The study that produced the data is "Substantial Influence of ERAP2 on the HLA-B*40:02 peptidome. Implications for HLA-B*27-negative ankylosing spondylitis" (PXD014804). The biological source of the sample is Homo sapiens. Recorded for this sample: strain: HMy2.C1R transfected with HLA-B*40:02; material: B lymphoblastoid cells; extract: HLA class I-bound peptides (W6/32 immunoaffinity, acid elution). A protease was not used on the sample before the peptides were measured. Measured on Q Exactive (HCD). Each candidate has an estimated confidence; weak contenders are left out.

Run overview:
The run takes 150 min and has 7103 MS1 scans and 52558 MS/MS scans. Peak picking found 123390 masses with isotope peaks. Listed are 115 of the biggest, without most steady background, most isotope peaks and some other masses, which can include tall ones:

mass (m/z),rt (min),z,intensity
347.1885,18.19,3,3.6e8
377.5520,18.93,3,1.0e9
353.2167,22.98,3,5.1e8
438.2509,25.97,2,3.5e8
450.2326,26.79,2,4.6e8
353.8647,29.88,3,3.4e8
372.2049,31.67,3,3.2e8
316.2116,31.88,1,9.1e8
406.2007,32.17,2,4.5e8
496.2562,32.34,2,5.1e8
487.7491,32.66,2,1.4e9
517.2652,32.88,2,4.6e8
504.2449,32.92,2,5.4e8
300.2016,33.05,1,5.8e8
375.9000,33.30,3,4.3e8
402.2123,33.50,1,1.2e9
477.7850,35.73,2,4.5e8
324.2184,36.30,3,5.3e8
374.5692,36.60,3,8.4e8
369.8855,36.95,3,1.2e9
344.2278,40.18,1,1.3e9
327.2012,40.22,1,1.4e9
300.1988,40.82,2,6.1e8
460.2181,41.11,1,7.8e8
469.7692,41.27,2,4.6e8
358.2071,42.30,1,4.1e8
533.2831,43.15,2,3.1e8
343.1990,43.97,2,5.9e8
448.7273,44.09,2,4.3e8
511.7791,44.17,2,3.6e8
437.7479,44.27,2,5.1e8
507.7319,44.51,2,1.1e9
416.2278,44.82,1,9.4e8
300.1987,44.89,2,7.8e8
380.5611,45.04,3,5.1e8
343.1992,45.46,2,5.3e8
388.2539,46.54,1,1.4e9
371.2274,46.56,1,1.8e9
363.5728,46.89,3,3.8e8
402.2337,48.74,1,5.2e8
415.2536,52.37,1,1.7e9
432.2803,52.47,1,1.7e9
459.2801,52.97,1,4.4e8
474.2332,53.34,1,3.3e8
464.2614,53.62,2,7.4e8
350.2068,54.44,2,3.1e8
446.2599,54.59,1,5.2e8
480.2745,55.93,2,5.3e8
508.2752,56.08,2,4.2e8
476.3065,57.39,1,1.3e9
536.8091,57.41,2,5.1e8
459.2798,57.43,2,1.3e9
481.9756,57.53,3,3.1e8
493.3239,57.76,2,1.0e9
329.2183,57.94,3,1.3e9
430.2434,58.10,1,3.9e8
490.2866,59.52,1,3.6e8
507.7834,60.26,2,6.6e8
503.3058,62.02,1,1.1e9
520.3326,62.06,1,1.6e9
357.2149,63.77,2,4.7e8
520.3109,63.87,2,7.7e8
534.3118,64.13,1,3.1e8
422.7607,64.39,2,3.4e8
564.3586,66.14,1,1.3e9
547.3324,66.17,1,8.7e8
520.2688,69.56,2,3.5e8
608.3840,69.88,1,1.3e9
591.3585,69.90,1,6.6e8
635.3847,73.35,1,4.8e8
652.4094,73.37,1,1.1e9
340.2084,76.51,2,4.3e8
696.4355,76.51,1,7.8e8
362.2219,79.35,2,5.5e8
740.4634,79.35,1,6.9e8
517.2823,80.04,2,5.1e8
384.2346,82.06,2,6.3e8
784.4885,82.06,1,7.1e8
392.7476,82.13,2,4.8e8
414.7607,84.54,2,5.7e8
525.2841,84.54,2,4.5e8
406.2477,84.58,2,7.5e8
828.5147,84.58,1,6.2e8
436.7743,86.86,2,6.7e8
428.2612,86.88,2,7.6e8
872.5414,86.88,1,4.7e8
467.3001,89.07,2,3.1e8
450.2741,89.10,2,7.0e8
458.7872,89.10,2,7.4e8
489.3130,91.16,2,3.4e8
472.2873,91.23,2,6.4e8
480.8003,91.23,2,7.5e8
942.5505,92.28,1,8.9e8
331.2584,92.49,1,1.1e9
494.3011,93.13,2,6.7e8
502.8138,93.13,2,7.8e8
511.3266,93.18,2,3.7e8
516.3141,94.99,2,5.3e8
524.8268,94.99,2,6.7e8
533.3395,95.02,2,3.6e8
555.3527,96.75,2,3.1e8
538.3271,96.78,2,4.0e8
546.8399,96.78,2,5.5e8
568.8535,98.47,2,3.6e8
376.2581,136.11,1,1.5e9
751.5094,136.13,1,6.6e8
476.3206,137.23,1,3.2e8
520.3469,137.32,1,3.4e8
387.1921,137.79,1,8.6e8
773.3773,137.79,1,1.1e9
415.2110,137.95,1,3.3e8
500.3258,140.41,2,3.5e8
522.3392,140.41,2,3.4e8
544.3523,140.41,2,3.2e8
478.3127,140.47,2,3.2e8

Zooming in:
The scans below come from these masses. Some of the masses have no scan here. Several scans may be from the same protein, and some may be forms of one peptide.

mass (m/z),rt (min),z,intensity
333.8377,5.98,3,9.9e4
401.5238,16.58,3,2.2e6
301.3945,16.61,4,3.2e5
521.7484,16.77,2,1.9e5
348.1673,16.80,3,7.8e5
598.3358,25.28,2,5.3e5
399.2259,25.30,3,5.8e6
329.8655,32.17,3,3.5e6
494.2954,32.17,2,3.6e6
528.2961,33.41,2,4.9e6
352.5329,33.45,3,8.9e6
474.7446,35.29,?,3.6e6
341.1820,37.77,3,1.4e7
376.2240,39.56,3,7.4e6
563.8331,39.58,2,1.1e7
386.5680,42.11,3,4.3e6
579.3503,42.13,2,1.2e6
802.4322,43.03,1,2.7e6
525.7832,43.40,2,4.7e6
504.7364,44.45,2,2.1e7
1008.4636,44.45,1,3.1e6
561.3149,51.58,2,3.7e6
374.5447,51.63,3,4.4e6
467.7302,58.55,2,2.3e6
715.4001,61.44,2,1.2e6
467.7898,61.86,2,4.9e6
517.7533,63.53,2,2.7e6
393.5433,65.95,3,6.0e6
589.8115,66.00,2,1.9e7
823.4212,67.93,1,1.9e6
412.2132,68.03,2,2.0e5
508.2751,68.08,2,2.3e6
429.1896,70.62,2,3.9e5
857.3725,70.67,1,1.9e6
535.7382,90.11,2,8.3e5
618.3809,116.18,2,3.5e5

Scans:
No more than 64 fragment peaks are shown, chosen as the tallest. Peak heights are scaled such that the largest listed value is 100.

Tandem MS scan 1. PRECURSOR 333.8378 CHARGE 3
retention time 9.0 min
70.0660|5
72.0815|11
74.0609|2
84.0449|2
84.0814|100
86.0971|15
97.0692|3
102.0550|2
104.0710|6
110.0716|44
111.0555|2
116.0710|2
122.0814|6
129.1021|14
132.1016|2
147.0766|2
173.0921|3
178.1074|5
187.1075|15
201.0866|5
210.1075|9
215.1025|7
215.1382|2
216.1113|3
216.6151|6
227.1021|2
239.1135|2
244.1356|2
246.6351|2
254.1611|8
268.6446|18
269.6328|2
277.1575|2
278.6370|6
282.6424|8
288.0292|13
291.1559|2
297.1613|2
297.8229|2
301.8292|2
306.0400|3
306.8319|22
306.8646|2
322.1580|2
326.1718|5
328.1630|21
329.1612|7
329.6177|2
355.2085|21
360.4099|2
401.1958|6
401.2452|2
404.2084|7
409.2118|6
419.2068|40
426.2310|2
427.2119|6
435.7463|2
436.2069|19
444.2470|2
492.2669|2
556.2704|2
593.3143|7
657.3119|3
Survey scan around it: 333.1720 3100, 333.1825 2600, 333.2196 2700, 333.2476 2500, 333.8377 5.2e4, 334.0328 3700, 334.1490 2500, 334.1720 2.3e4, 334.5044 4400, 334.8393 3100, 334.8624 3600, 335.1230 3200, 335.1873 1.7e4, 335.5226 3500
Peptide candidates:
- KDVTHPRM(ox) [0.90]
Source protein: T-complex protein 1 subunit gamma (CCT3, P49368)
What each peak is: y2 (322.1580); y3 (419.2068); y3^2 (210.1075); y4 (556.2704); y4^2 (278.6370); y5 (657.3119); y5^2 (329.1612); y7^2 (436.2069); b4 (444.2470); b5^2 (291.1559); y1-64 (102.0550); y3-64 (355.2085); y3-18 (401.1958); y3-64^2 (178.1074); y4-64 (492.2669); y5-64 (593.3143); y5-64^2 (297.1613); y7-64^2 (404.2084); b2-17 (227.1021); b3-17 (326.1718); b4-18 (426.2310); b4-17 (427.2119); b5-17^2 (282.6424); precursor-17^3 (328.1630); P immonium (70.0660); V immonium (72.0815); T immonium (74.0609); K-17 immonium (84.0814); H immonium (110.0716)

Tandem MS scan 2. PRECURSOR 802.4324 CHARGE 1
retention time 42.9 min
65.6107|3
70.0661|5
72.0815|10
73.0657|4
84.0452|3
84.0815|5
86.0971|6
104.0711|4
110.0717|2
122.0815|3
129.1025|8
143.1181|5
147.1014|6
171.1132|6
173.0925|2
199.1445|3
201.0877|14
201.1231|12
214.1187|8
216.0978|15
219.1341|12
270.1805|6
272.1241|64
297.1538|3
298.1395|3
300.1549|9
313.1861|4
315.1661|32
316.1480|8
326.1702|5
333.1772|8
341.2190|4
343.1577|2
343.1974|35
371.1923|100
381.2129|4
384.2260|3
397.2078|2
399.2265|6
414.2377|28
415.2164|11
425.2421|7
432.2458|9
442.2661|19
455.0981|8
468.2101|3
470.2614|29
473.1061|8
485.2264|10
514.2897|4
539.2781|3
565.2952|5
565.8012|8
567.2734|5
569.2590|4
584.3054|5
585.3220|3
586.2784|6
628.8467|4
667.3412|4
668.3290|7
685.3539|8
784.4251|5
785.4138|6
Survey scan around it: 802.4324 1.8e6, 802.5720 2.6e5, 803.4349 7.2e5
Peptide candidates:
- AEAVVNTV [0.99]
Source protein: pre-rRNA 2'-O-ribose RNA methyltransferase FTSJ3 (FTSJ3, Q8IY81)
What each peak is: y2 (219.1341); y3 (333.1772); y4 (432.2458); b2 (201.0877); b3 (272.1241); b4 (371.1923); b5 (470.2614); b6 (584.3054); b7 (685.3539); y2-18 (201.1231); y3-18 (315.1661); y4-18 (414.2377); y4-17 (415.2164); y5-17 (514.2897); y6-17 (585.3220); b6-17 (567.2734); b7-18 (667.3412); b7-17 (668.3290); a2 (173.0925); a4 (343.1974); a5 (442.2661); precursor-18 (784.4251); internal AV-28 (143.1181); internal AV (171.1132); internal VV (199.1445); internal VN (214.1187); internal NT (216.0978); internal AVV (270.1805); internal EAV (300.1549); internal VVN (313.1861); internal AVVN (384.2260); internal EAVV (399.2265); V immonium (72.0815); E-18 immonium (84.0452)

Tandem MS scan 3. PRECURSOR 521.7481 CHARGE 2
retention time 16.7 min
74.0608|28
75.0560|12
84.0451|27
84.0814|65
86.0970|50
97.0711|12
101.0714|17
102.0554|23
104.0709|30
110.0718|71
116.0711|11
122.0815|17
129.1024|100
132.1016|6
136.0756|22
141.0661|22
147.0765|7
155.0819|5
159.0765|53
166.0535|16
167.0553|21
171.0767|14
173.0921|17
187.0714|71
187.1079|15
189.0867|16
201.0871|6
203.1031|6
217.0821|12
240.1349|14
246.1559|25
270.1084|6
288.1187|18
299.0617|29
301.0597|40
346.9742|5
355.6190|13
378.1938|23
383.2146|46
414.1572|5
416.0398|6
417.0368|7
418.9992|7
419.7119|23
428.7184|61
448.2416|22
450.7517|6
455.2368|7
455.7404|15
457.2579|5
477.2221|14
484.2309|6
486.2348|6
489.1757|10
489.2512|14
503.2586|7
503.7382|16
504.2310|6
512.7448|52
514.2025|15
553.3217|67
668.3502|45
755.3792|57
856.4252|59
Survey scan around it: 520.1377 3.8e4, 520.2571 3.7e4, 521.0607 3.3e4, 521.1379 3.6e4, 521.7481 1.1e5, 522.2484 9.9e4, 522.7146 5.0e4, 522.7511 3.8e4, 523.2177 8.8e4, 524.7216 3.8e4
Peptide candidates:
- GETSDGIHRA [0.99]
Source protein: Protein tweety homolog 3 (TTYH3, Q9C0H2)
What each peak is: y2 (246.1559); y3 (383.2146); y5 (553.3217); y6 (668.3502); y7 (755.3792); y7^2 (378.1938); y8 (856.4252); y8^2 (428.7184); b2 (187.0714); b3 (288.1187); b9^2 (477.2221); y8-18^2 (419.7119); y9-18^2 (484.2309); b3-18 (270.1084); a2 (159.0765); precursor-18^2 (512.7448); internal TS-18 (171.0767); internal TS (189.0867); T immonium (74.0608); E-18 immonium (84.0451); L/I immonium (86.0970); E immonium (102.0554); H immonium (110.0718)

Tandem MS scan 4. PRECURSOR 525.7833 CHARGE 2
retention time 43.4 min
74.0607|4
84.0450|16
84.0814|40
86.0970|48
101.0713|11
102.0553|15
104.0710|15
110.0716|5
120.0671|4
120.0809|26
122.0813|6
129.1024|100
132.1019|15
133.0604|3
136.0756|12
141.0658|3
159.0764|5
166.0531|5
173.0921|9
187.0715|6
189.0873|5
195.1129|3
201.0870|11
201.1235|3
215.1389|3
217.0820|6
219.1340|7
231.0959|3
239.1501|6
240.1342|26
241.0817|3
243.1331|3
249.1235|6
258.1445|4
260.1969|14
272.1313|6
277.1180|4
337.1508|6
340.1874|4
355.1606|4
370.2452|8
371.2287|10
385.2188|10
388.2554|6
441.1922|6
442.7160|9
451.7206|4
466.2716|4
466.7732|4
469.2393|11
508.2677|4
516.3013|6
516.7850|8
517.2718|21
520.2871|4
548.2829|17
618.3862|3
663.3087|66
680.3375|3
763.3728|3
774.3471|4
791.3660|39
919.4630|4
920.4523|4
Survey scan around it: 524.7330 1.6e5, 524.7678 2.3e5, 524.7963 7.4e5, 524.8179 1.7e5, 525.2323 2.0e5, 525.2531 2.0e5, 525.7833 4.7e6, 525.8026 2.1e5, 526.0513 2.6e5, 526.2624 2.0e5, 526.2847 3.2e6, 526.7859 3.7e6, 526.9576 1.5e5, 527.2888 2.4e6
Peptide candidates:
- RDIYDQKL [0.90]
Source protein: Calponin-3 (CNN3, Q15417)
What each peak is: y1 (132.1019); y2 (260.1969); y3 (388.2554); b3 (385.2188); b4 (548.2829); b5 (663.3087); b6 (791.3660); b7 (919.4630); y3-18 (370.2452); y3-17 (371.2287); b6-17 (774.3471); b7-17^2 (451.7206); a4 (520.2871); a6 (763.3728); precursor-17^2 (517.2718); Q-17 immonium (84.0450); K-17 immonium (84.0814); L/I immonium (86.0970); Q immonium (101.0713); Y immonium (136.0756)

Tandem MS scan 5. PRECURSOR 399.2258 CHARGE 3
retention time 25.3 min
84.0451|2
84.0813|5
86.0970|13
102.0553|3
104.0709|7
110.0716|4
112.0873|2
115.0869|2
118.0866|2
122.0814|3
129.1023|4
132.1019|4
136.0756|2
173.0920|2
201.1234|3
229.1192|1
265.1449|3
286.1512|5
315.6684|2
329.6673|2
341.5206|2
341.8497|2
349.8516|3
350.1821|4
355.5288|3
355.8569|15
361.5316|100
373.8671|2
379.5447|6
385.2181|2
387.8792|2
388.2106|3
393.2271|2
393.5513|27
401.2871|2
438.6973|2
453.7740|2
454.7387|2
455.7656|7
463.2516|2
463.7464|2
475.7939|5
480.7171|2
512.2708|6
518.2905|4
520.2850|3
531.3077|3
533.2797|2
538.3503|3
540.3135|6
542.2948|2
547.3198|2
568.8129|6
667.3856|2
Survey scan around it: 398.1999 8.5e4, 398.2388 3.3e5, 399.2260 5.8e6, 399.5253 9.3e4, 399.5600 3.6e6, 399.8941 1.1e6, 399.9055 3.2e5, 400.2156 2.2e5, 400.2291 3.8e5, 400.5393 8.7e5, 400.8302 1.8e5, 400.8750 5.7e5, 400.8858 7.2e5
Peptide candidates:
- RESREHLRL [0.99]
Source protein: Cell division cycle 5-like protein (CDC5L, Q99459)
What each peak is: y1 (132.1019); y3 (401.2871); y4 (538.3503); y5 (667.3856); y7^2 (455.7656); y8^2 (520.2850); b2 (286.1512); b4^2 (265.1449); b5^2 (329.6673); b7^2 (454.7387); precursor-18^3 (393.2271); precursor-17^3 (393.5513); E-18 immonium (84.0451); L/I immonium (86.0970); E immonium (102.0553); H immonium (110.0716); R-17 immonium (112.0873)

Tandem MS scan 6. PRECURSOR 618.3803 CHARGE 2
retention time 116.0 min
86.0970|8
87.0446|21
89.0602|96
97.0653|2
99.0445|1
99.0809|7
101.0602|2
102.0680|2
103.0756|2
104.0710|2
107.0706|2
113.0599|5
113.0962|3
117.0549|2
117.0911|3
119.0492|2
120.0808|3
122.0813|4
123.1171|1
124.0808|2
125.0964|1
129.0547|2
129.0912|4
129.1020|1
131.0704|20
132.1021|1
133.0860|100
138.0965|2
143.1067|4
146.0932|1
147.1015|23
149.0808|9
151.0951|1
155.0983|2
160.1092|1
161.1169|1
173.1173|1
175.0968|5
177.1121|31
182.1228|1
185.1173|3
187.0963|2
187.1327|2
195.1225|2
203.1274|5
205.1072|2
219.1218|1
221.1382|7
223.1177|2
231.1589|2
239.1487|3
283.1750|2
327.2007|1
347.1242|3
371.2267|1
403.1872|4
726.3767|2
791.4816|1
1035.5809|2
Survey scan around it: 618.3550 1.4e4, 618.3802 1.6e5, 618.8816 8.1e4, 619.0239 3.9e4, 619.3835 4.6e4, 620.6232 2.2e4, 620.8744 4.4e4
Peptide candidates: no peptide assigned

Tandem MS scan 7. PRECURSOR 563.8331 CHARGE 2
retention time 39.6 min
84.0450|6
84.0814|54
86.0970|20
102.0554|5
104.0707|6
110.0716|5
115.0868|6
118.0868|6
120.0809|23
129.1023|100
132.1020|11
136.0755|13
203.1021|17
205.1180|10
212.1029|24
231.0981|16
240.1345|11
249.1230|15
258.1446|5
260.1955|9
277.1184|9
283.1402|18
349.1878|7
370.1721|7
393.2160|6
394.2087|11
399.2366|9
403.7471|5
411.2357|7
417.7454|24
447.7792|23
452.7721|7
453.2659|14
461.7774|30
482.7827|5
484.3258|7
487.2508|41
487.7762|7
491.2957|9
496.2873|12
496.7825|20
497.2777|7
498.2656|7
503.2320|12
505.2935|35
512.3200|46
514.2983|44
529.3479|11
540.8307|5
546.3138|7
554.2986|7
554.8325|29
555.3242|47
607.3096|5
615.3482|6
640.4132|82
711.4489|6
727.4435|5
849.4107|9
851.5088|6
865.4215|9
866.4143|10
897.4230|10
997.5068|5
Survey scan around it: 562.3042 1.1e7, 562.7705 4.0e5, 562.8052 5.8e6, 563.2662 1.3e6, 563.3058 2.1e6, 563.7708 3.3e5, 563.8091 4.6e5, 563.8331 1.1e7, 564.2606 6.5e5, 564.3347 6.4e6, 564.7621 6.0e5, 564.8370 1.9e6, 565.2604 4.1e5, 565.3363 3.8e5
Peptide candidates:
- RELLKPNASV [0.99]
Source protein: 26S proteasome regulatory subunit 6B (PSMC4, P43686)
What each peak is: y1 (118.0868); y2 (205.1180); y5 (487.2508); y6 (615.3482); b3 (399.2366); b4 (512.3200); b5 (640.4132); b7 (851.5088); b8^2 (461.7774); b9^2 (505.2935); y3-18 (258.1446); b7-17^2 (417.7454); b8-18^2 (452.7721); b8-17^2 (453.2659); b9-18^2 (496.2873); b9-17^2 (496.7825); a4 (484.3258); precursor-18^2 (554.8325); precursor-17^2 (555.3242); internal PN (212.1029); internal PNA (283.1402); internal PNAS (370.1721); internal KPNA (411.2357); E-18 immonium (84.0450); K-17 immonium (84.0814); L/I immonium (86.0970); E immonium (102.0554)

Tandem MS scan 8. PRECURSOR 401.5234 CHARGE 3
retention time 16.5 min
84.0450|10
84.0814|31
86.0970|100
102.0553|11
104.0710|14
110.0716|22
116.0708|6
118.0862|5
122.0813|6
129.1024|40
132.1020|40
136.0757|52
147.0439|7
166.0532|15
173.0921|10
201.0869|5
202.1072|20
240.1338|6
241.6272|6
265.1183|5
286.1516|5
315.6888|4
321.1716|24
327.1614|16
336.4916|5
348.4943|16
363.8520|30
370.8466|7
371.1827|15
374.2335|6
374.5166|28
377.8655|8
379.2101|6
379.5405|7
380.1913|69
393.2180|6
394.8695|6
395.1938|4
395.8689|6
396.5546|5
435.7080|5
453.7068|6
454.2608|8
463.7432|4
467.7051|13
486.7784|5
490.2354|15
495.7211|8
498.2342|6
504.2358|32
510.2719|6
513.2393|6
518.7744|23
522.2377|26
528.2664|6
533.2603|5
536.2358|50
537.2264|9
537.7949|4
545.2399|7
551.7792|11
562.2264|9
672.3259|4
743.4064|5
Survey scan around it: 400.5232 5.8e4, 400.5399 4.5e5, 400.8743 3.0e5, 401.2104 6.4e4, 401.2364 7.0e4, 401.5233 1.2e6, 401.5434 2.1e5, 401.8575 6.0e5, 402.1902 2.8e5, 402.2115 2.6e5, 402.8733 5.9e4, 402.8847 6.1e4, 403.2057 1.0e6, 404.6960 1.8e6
Peptide candidates:
- M(ox)ERESREHL [0.98]
Source protein: Cell division cycle 5-like protein (CDC5L, Q99459)
What each peak is: y1 (132.1020); y5^2 (321.1716); y7^2 (463.7432); y8^2 (528.2664); b4 (562.2264); b7^2 (467.7051); b8^2 (536.2358); y3-18 (380.1913); b4-64 (498.2342); E-18 immonium (84.0450); L/I immonium (86.0970); E immonium (102.0553); H immonium (110.0716)

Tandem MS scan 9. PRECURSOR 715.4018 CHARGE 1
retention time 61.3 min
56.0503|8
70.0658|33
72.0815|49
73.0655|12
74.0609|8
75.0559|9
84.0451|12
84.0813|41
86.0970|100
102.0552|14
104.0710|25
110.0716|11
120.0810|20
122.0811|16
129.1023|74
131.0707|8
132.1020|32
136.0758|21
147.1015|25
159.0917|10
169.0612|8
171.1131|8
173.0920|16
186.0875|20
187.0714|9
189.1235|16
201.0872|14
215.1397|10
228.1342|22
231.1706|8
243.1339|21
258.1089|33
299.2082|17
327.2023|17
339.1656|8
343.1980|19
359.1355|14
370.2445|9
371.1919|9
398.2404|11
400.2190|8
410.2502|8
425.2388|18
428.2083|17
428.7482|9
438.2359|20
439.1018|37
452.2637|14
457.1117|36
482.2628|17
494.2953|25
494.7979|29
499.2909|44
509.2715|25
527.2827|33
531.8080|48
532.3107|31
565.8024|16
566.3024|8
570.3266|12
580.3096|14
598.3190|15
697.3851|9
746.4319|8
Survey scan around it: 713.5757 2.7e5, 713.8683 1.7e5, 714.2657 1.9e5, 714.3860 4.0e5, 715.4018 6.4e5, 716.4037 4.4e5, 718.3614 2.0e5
Peptide candidates:
- DAAIVGAV [0.65]
- AEGLGVAV [0.25]
What each peak is for the first candidate: y2 (189.1235); b2 (187.0714); b3 (258.1089); b4 (371.1919); b6 (527.2827); b7 (598.3190); y2-18 (171.1131); y3-18 (228.1342); y4-18 (327.2023); b6-18 (509.2715); b7-18 (580.3096); a4 (343.1980); a6 (499.2909); a7 (570.3266); precursor-18 (697.3851); V immonium (72.0815); L/I immonium (86.0970)

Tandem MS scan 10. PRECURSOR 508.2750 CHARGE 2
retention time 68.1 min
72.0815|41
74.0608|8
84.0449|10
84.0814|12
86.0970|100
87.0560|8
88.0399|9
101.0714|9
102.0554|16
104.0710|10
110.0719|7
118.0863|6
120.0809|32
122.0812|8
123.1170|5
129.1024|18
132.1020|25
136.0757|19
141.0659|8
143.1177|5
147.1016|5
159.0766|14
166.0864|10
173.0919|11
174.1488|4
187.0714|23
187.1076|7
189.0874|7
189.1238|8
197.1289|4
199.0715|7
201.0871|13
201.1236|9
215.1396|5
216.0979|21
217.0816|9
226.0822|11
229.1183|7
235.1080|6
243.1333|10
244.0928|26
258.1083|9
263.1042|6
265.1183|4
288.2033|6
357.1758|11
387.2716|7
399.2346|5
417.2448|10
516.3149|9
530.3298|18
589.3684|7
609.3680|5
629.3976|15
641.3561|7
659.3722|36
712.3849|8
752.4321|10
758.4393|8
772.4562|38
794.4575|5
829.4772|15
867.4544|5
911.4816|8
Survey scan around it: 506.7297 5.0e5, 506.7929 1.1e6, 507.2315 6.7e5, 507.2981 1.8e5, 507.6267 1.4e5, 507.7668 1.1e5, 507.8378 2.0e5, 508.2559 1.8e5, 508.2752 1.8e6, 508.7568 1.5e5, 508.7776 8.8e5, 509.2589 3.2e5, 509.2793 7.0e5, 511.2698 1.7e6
Peptide candidates:
- NELEIERL [0.99]
Source protein: Centrosomal protein of 63 kDa (CEP63, Q96MT8)
What each peak is: y1 (132.1020); y2 (288.2033); y3 (417.2448); y4 (530.3298); y5 (659.3722); y6 (772.4562); b2 (244.0928); b3 (357.1758); y3-18 (399.2346); y5-18 (641.3561); b2-18 (226.0822); a1 (87.0560); a2 (216.0979); E-18 immonium (84.0449); L/I immonium (86.0970); E immonium (102.0554)

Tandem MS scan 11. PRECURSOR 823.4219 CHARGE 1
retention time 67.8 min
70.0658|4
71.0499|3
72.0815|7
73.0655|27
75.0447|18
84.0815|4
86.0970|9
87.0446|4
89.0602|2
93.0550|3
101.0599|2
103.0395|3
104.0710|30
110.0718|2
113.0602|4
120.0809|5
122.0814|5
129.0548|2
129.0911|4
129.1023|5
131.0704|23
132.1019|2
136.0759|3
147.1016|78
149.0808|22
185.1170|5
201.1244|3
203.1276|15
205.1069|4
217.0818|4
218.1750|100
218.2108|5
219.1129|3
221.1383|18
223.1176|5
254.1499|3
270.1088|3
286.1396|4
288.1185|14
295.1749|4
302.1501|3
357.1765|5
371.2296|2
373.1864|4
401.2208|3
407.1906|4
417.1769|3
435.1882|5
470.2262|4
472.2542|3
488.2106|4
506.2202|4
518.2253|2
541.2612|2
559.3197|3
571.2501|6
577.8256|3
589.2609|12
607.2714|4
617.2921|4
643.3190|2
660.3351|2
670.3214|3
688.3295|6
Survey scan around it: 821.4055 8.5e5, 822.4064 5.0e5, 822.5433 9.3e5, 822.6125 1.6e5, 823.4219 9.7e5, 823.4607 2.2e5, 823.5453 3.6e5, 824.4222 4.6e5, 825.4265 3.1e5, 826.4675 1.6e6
Peptide candidates:
- SEAFATVV [0.90]
Source protein: Origin recognition complex subunit 3 (ORC3, Q9UBD5)
What each peak is: b2 (217.0818); b3 (288.1185); b4 (435.1882); b5 (506.2202); b6 (607.2714); y4-18 (371.2296); b4-18 (417.1769); b5-18 (488.2106); b6-18 (589.2609); b7-18 (688.3295); a4 (407.1906); V immonium (72.0815); F immonium (120.0809)

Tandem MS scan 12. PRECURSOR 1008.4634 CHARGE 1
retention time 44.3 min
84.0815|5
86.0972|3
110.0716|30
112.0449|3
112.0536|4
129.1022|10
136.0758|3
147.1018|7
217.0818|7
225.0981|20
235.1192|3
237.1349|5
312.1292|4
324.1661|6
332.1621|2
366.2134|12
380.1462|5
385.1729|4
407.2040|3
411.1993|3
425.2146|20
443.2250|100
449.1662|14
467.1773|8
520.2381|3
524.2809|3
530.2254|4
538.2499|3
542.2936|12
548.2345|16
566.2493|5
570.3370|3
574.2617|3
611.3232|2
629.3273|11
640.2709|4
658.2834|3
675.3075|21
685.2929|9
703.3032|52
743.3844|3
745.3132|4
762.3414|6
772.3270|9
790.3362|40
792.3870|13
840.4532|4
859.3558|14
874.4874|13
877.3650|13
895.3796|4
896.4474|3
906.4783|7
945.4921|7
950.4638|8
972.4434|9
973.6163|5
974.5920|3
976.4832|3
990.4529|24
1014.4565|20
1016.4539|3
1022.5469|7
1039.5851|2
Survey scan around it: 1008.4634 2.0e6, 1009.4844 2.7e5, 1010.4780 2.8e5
Peptide candidates:
- SEYSVHSSL [0.99]
Source protein: Mitotic checkpoint serine/threonine-protein kinase BUB1 (BUB1, O43683)
What each peak is: y4 (443.2250); y5 (542.2936); y6 (629.3273); y7 (792.3870); b2 (217.0818); b3 (380.1462); b4 (467.1773); b5 (566.2493); b6 (703.3032); b7 (790.3362); b8 (877.3650); y4-18 (425.2146); y5-18 (524.2809); y6-18 (611.3232); b4-18 (449.1662); b5-18 (548.2345); b6-18 (685.2929); b7-18 (772.3270); b8-18 (859.3558); a5 (538.2499); a6 (675.3075); a7 (762.3414); precursor-18 (990.4529); internal HS (225.0981); internal VH (237.1349); internal HSS (312.1292); internal SVH (324.1661); internal SVHS (411.1993); L/I immonium (86.0972); H immonium (110.0716); Y immonium (136.0758)

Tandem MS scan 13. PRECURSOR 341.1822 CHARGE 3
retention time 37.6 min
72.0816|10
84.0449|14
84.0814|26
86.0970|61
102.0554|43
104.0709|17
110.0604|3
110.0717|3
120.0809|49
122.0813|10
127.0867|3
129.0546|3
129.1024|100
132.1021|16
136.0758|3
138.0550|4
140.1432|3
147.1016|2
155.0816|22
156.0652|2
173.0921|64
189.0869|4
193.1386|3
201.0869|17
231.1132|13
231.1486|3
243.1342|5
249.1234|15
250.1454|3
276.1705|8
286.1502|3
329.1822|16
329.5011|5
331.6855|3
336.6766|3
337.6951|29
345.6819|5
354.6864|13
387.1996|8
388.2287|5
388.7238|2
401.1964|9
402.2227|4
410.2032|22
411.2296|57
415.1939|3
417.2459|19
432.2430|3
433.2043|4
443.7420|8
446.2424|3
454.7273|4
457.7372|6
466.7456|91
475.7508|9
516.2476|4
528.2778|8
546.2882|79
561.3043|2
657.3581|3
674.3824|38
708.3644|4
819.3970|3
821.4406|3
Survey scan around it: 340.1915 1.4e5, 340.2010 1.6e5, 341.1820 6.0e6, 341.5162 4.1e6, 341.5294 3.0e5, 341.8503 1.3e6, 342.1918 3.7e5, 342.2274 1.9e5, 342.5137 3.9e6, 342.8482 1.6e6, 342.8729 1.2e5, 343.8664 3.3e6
Peptide candidates:
- AEFKEREL [0.99]
Source protein: Transmembrane protein 131-like (TMEM131L, A2VDJ0)
What each peak is: y1 (132.1021); y3 (417.2459); y4 (546.2882); y5 (674.3824); y5^2 (337.6951); y6^2 (411.2296); y7^2 (475.7508); b2 (201.0869); y2-18 (243.1342); y4-18 (528.2778); y5-17 (657.3581); y5-17^2 (329.1822); y6-18^2 (402.2227); y7-18^2 (466.7456); a2 (173.0921); internal FK (276.1705); internal ER (286.1502); internal ERE (415.1939); E-18 immonium (84.0449); K-17 immonium (84.0814); L/I immonium (86.0970); E immonium (102.0554); F immonium (120.0809)

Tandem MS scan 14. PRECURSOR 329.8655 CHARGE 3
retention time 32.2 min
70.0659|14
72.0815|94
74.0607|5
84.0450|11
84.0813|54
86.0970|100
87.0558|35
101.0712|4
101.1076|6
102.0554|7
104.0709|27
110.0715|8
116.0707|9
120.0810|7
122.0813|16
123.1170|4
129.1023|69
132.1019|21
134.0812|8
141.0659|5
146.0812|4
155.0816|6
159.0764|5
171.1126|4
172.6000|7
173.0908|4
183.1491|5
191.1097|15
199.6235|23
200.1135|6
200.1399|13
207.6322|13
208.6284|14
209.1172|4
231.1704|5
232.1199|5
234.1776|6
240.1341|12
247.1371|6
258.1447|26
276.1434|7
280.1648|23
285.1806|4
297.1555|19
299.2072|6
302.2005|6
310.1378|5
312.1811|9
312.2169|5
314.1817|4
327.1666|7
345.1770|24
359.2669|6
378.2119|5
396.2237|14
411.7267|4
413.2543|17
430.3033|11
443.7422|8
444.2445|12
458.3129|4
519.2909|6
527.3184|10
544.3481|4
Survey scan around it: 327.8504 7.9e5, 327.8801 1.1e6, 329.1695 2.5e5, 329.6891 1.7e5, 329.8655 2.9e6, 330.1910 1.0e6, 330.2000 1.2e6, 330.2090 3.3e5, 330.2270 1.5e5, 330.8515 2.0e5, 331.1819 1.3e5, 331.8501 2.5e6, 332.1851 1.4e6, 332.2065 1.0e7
Peptide candidates:
- KESVNAKVL [0.99]
Source protein: Ubiquitin carboxyl-terminal hydrolase 14 (USP14, P54578)
What each peak is: y1 (132.1019); y2 (231.1704); y3 (359.2669); y4 (430.3033); y5 (544.3481); b2 (258.1447); b3 (345.1770); b3^2 (173.0908); b4 (444.2445); y5-17 (527.3184); b2-18 (240.1341); b3-18 (327.1666); a1 (101.1076); internal AKV (299.2072); internal NAK (314.1817); V immonium (72.0815); E-18 immonium (84.0450); K-17 immonium (84.0813); L/I immonium (86.0970); N immonium (87.0558); E immonium (102.0554)

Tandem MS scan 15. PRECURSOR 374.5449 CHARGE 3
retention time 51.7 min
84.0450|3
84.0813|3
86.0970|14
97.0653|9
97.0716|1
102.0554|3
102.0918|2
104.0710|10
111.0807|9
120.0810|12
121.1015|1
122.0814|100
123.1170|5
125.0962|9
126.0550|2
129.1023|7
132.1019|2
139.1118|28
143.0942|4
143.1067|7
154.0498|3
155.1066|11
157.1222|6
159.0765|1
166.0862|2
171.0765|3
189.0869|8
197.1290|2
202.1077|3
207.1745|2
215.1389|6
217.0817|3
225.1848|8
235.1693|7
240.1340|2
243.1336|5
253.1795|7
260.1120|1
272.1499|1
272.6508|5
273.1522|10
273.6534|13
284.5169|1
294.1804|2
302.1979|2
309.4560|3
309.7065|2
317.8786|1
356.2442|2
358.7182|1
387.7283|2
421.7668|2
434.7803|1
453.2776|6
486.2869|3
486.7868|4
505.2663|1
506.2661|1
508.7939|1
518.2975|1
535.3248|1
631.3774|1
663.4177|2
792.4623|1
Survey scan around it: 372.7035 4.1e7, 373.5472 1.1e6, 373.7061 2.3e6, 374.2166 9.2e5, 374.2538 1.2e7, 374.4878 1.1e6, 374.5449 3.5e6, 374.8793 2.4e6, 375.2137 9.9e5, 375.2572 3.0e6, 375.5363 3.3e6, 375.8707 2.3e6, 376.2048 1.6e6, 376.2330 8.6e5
Peptide candidates:
- SELEKIQKF [0.90]
Source protein: Uncharacterized protein C5orf34 (C5orf34, Q96MH7)
What each peak is: y1 (166.0862); y2 (294.1804); y4 (535.3248); y5 (663.4177); y6 (792.4623); y7^2 (453.2776); b2 (217.0817); y4-17 (518.2975); y6-18^2 (387.7283); y8-18^2 (508.7939); a2 (189.0869); E-18 immonium (84.0450); K-17 immonium (84.0813); L/I immonium (86.0970); E immonium (102.0554); F immonium (120.0810)

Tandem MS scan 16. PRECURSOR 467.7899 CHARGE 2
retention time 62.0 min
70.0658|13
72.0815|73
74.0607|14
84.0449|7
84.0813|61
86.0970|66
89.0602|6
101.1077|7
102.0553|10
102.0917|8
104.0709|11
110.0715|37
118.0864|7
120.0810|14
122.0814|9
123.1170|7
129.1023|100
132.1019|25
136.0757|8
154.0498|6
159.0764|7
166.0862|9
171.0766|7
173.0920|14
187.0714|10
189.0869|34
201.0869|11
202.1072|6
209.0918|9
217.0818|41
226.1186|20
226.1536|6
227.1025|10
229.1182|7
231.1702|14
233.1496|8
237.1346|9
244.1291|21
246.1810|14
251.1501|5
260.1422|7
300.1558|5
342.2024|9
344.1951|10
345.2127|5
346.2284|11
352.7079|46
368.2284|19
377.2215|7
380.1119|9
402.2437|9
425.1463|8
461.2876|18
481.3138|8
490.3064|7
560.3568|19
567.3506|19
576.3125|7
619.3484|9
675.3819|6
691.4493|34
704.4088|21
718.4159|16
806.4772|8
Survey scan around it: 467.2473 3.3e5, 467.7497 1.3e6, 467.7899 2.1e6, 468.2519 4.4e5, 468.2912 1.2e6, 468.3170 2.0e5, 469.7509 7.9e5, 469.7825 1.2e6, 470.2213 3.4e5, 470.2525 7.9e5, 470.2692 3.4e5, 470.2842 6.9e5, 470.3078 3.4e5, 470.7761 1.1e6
Peptide candidates:
- KDPILHVL [0.99]
Source protein: Methyltransferase-like 26 (METTL26, Q96S19)
What each peak is: y1 (132.1019); y2 (231.1702); y3 (368.2284); y4 (481.3138); y6 (691.4493); y6^2 (346.2284); y7 (806.4772); b2 (244.1291); b5 (567.3506); b6 (704.4088); b6^2 (352.7079); b7^2 (402.2437); b2-18 (226.1186); b2-17 (227.1025); b6-17^2 (344.1951); a1 (101.1077); internal HV (237.1346); internal LH (251.1501); internal PILH (461.2876); internal PILHV (560.3568); P immonium (70.0658); V immonium (72.0815); K-17 immonium (84.0813); L/I immonium (86.0970); H immonium (110.0715)
Probably co-isolated: SEVELMKV, charge 2, m/z 467.75; its peaks: y1 (118.0864); b2 (217.0818); y2 (246.1810); y3 (377.2215); y4 (490.3064); y5 (619.3484); y6 (718.4159)

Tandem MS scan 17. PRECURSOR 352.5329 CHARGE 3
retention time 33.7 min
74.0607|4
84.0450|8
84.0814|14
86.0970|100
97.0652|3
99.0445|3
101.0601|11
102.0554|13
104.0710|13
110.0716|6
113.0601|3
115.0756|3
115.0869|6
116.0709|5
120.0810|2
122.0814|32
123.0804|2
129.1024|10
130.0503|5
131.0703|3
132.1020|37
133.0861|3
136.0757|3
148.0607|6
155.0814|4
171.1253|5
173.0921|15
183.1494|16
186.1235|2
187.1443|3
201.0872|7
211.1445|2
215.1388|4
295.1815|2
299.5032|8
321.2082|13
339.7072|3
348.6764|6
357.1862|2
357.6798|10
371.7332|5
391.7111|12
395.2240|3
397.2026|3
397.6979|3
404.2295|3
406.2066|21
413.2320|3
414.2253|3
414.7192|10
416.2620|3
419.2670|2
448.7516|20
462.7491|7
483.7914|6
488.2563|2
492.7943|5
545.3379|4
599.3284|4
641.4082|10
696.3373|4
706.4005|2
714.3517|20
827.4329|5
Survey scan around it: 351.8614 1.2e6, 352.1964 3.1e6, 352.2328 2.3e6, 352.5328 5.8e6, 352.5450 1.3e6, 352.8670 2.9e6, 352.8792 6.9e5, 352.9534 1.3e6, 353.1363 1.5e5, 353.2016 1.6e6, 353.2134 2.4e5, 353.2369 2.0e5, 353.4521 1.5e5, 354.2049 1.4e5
Peptide candidates:
- AERNKDPIL [0.99]
Source protein: Methyltransferase-like 26 (METTL26, Q96S19)
What each peak is: y1 (132.1020); b2 (201.0872); b3 (357.1862); b5 (599.3284); b6 (714.3517); b6^2 (357.6798); b7^2 (406.2066); b8^2 (462.7491); b6-18 (696.3373); b6-18^2 (348.6764); b7-18^2 (397.2026); b7-17^2 (397.6979); a2 (173.0921); internal PI-28 (183.1494); internal PI (211.1445); E-18 immonium (84.0450); K-17 immonium (84.0814); L/I immonium (86.0970); E immonium (102.0554)

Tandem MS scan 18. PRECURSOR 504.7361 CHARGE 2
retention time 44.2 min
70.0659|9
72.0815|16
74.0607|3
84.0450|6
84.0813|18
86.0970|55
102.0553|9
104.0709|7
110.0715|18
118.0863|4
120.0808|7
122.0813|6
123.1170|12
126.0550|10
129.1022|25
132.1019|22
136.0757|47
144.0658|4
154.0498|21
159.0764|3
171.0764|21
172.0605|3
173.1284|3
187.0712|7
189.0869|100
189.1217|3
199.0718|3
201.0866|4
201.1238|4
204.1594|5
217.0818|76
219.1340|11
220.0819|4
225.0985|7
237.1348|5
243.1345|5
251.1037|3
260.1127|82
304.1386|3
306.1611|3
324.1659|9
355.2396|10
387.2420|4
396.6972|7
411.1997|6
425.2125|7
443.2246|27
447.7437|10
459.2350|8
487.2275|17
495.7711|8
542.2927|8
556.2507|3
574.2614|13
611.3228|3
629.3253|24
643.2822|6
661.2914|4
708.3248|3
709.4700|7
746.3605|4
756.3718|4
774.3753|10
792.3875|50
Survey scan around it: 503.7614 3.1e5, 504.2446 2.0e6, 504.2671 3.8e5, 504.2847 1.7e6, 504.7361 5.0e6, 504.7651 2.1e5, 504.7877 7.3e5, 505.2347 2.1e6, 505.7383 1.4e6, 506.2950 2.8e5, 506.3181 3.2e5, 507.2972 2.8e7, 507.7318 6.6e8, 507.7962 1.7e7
The same neutral mass as scan 12, at another charge and at about the same time. Recurring here: scan 12's b2, y4, y5, y6 and y7.
Peptide candidates:
- SEYSVHSSL [0.99]
Source protein: Mitotic checkpoint serine/threonine-protein kinase BUB1 (BUB1, O43683)
What each peak is: y1 (132.1019); y2 (219.1340); y4 (443.2246); y5 (542.2927); y6 (629.3253); y7 (792.3875); y7^2 (396.6972); b2 (217.0818); y2-18 (201.1238); y4-18 (425.2125); y7-18 (774.3753); b2-18 (199.0718); a2 (189.0869); internal HS (225.0985); internal VH (237.1348); internal YS (251.1037); internal SVH (324.1659); internal SVHS (411.1997); internal YSVH (487.2275); V immonium (72.0815); E-18 immonium (84.0450); L/I immonium (86.0970); E immonium (102.0553); H immonium (110.0715); Y immonium (136.0757)

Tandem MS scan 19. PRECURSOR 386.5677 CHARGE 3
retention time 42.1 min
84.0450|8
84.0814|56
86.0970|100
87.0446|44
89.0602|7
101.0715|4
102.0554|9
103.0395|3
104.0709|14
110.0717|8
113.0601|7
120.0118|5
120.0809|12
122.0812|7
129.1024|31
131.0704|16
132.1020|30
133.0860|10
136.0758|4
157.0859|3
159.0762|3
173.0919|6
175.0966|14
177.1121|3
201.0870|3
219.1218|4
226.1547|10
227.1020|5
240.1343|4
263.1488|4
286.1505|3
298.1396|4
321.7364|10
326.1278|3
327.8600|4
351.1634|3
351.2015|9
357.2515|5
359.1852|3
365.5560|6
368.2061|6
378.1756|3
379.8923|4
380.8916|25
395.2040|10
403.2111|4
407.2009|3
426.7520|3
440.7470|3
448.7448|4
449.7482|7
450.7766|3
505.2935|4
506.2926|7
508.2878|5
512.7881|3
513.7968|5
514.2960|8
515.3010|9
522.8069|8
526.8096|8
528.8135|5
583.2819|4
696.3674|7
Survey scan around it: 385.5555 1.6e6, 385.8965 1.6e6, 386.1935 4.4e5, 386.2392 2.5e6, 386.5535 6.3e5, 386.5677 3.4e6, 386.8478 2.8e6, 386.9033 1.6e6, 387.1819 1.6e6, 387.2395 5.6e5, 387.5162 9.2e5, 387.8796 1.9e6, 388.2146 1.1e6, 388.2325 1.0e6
Peptide candidates:
- KEEEIRKIL [0.98]
Source protein: Sodium/hydrogen exchanger 1 (SLC9A1, P19634)
What each peak is: y1 (132.1020); y5^2 (321.7364); y7^2 (450.7766); y8^2 (515.3010); b8^2 (513.7968); y8-18^2 (506.2926); b2-18 (240.1343); b7-17^2 (448.7448); b8-17^2 (505.2935); precursor-17^3 (380.8916); E-18 immonium (84.0450); K-17 immonium (84.0814); L/I immonium (86.0970); E immonium (102.0554)

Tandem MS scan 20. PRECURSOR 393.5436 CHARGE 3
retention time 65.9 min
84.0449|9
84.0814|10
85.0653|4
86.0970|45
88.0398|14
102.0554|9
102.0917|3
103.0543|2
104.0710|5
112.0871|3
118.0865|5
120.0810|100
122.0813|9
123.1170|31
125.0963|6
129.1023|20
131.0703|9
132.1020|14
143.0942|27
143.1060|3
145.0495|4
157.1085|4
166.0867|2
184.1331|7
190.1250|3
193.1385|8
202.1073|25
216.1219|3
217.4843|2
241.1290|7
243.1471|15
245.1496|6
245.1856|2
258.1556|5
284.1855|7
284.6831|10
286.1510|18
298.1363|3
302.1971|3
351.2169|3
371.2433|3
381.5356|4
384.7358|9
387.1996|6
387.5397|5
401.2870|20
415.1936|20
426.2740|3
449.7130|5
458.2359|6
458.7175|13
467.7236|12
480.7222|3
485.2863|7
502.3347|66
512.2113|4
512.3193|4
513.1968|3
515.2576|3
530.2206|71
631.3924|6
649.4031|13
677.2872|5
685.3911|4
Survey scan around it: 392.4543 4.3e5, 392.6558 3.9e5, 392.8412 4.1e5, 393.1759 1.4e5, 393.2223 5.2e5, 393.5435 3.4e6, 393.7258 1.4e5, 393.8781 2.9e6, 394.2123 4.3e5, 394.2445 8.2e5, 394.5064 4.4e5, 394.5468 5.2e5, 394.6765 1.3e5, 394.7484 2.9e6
Peptide candidates:
- REEDFTRIL [0.99]
Source protein: T-complex protein 1 subunit gamma (CCT3, P49368)
What each peak is: y1 (132.1020); y2 (245.1856); y3 (401.2870); y4 (502.3347); y5 (649.4031); b2 (286.1510); b3 (415.1936); b4 (530.2206); b5 (677.2872); b7^2 (467.7236); y5-18 (631.3924); b4-18 (512.2113); b4-17 (513.1968); b7-18^2 (458.7175); b8-18^2 (515.2576); a2 (258.1556); a3 (387.1996); precursor-18^3 (387.5397); internal TRI (371.2433); E-18 immonium (84.0449); L/I immonium (86.0970); D immonium (88.0398); E immonium (102.0554); R-17 immonium (112.0871); F immonium (120.0810)

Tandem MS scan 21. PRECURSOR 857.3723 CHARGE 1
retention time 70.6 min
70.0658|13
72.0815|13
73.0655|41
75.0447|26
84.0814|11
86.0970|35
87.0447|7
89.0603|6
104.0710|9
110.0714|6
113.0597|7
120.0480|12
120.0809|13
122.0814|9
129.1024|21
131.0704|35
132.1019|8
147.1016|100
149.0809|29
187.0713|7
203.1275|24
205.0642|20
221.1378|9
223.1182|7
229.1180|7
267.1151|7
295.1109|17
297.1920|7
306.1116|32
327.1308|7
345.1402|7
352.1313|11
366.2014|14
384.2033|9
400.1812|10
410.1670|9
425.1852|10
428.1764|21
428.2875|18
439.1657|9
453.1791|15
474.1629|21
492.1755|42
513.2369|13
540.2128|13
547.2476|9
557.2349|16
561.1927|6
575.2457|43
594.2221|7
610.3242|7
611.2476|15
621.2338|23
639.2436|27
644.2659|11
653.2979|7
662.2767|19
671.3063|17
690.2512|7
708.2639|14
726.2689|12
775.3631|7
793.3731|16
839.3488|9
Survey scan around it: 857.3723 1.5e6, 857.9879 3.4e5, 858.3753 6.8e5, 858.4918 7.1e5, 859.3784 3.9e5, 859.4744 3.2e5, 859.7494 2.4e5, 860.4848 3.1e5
Peptide candidates:
- GETGM(ox)FSL [0.99]
Source protein: pre-rRNA 2'-O-ribose RNA methyltransferase FTSJ3 (FTSJ3, Q8IY81)
What each peak is: y1 (132.1019); y3 (366.2014); y4 (513.2369); y6 (671.3063); b2 (187.0713); b4 (345.1402); b5 (492.1755); b6 (639.2436); b7 (726.2689); y6-18 (653.2979); b4-18 (327.1308); b5-64 (428.1764); b5-18 (474.1629); b6-64 (575.2457); b6-18 (621.2338); b7-64 (662.2767); b7-18 (708.2639); a6 (611.2476); precursor-64 (793.3731); internal TGM(ox) (306.1116); internal GM(ox)F (352.1313); internal GM(ox)FS (439.1657); internal TGM(ox)F (453.1791); L/I immonium (86.0970); F immonium (120.0809)

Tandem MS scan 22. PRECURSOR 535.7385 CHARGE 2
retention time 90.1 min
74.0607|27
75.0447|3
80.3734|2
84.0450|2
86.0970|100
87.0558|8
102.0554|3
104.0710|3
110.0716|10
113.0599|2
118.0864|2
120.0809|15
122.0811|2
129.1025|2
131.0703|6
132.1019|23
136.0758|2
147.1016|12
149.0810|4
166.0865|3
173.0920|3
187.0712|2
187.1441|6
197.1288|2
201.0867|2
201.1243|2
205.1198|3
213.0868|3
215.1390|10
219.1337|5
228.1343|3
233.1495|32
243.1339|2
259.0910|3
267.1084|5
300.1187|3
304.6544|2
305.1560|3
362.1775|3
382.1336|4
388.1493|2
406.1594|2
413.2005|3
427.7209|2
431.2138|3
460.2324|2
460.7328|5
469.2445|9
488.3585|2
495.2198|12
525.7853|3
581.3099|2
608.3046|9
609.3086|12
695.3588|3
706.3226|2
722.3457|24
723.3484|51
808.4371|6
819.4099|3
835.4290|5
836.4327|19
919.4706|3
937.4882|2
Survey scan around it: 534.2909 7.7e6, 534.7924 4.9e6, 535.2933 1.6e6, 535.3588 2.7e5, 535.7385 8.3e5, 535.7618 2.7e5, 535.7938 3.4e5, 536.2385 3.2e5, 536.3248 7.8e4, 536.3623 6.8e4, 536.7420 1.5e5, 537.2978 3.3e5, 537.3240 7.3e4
Peptide candidates:
- EEFFSPDSL [0.98]
Source protein: Zinc finger and BTB domain-containing protein 5 (ZBTB5, O15062)
What each peak is: y1 (132.1019); y2 (219.1337); y4 (431.2138); b2 (259.0910); b3 (406.1594); y2-18 (201.1243); y4-18 (413.2005); b3-18 (388.1493); a1 (102.0554); internal SPD (300.1187); E-18 immonium (84.0450); L/I immonium (86.0970); F immonium (120.0809)
Probably co-isolated: HEDLLNITL, charge 2, m/z 534.29; its peaks: y2 (233.1495); b2 (267.1084); b3 (382.1336); b4 (495.2198); b5 (608.3046); b6 (722.3457); b7 (835.4290)

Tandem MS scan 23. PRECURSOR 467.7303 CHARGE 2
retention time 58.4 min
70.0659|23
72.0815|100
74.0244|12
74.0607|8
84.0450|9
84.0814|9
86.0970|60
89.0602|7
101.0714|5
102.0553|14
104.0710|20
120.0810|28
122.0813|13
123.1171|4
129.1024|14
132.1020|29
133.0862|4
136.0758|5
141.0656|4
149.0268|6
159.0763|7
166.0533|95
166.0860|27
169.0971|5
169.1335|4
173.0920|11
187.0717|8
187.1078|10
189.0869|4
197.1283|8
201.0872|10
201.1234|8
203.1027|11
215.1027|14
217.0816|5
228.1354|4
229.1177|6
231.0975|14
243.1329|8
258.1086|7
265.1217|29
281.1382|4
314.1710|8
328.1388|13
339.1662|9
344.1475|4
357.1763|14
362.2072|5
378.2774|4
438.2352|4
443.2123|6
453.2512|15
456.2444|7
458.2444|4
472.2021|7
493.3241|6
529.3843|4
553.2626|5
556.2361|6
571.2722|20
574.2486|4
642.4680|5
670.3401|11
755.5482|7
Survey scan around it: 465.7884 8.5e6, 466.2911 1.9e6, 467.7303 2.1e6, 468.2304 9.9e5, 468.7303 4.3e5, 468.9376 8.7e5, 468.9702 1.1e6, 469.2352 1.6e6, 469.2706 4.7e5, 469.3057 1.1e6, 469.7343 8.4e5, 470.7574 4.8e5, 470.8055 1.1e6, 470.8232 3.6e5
Peptide candidates:
- VDVEQVVM(ox) [0.99]
Source protein: Mitotic checkpoint serine/threonine-protein kinase BUB1 (BUB1, O43683)
What each peak is: y1 (166.0533); y2 (265.1217); b2 (215.1027); b3 (314.1710); b4 (443.2123); b5 (571.2722); b6 (670.3401); y2-64 (201.1234); b5-18 (553.2626); a2 (187.1078); internal VEQ-18 (339.1662); internal DVE (344.1475); internal VEQ (357.1763); internal VEQV (456.2444); internal DVEQ (472.2021); V immonium (72.0815); E-18 immonium (84.0450); Q immonium (101.0714); E immonium (102.0553)

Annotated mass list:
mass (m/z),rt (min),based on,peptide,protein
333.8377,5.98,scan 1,KDVTHPRM(ox),CCT3
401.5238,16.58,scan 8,M(ox)ERESREHL,CDC5L
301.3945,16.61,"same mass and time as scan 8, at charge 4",M(ox)ERESREHL,CDC5L
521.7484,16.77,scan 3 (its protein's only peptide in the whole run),GETSDGIHRA,TTYH3 (rests on one peptide)
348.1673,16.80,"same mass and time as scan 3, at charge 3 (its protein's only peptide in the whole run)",GETSDGIHRA,TTYH3 (rests on one peptide)
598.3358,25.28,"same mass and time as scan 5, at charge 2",RESREHLRL,CDC5L
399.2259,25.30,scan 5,RESREHLRL,CDC5L
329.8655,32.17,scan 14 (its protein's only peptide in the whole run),KESVNAKVL,USP14 (rests on one peptide)
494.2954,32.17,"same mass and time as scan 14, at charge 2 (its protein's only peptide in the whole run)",KESVNAKVL,USP14 (rests on one peptide)
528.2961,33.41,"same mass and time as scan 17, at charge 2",AERNKDPIL,METTL26
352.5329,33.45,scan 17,AERNKDPIL,METTL26
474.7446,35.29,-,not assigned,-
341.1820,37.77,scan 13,AEFKEREL,TMEM131L
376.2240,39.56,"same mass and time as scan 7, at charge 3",RELLKPNASV,PSMC4
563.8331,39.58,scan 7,RELLKPNASV,PSMC4
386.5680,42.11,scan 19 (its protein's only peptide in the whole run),KEEEIRKIL,SLC9A1 (rests on one peptide)
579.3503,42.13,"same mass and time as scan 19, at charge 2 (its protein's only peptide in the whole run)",KEEEIRKIL,SLC9A1 (rests on one peptide)
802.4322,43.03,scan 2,AEAVVNTV,FTSJ3
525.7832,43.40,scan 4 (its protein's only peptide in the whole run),RDIYDQKL,CNN3 (rests on one peptide)
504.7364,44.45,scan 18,SEYSVHSSL,BUB1
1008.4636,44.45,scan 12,SEYSVHSSL,BUB1
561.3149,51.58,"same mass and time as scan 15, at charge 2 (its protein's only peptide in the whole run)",SELEKIQKF,C5orf34 (rests on one peptide)
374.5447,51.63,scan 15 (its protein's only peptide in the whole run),SELEKIQKF,C5orf34 (rests on one peptide)
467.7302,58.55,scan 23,VDVEQVVM(ox),BUB1
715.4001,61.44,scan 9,DAAIVGAV (uncertain),-
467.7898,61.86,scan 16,KDPILHVL,METTL26
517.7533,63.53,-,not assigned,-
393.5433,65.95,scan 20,REEDFTRIL,CCT3
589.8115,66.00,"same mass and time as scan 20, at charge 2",REEDFTRIL,CCT3
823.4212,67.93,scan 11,SEAFATVV,ORC3
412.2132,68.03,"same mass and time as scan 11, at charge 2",SEAFATVV,ORC3
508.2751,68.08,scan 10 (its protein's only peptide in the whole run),NELEIERL,CEP63 (rests on one peptide)
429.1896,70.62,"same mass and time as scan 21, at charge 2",GETGM(ox)FSL,FTSJ3
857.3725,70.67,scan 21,GETGM(ox)FSL,FTSJ3
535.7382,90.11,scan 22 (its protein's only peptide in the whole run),EEFFSPDSL,ZBTB5 (rests on one peptide)
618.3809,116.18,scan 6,not assigned,-

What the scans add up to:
- Scans 1 and 20: 2 peptides of T-complex protein 1 subunit gamma (CCT3, P49368). These scans cover residues 222-229 and 260-268 of its 545 residues.
- Scans 2 and 21: 2 peptides of pre-rRNA 2'-O-ribose RNA methyltransferase FTSJ3 (FTSJ3, Q8IY81). These scans cover residues 416-423 and 764-771 of its 847 residues.
- Scans 5 and 8: 2 peptides of Cell division cycle 5-like protein (CDC5L, Q99459). These scans cover residues 468-478 of its 802 residues.
- Scans 12, 18 and 23: 2 peptides of Mitotic checkpoint serine/threonine-protein kinase BUB1 (BUB1, O43683). These scans cover residues 217-225 and 229-236 of its 1085 residues.
- Scans 16 and 17: 2 peptides of Methyltransferase-like 26 (METTL26, Q96S19). These scans cover residues 7-18 of its 204 residues.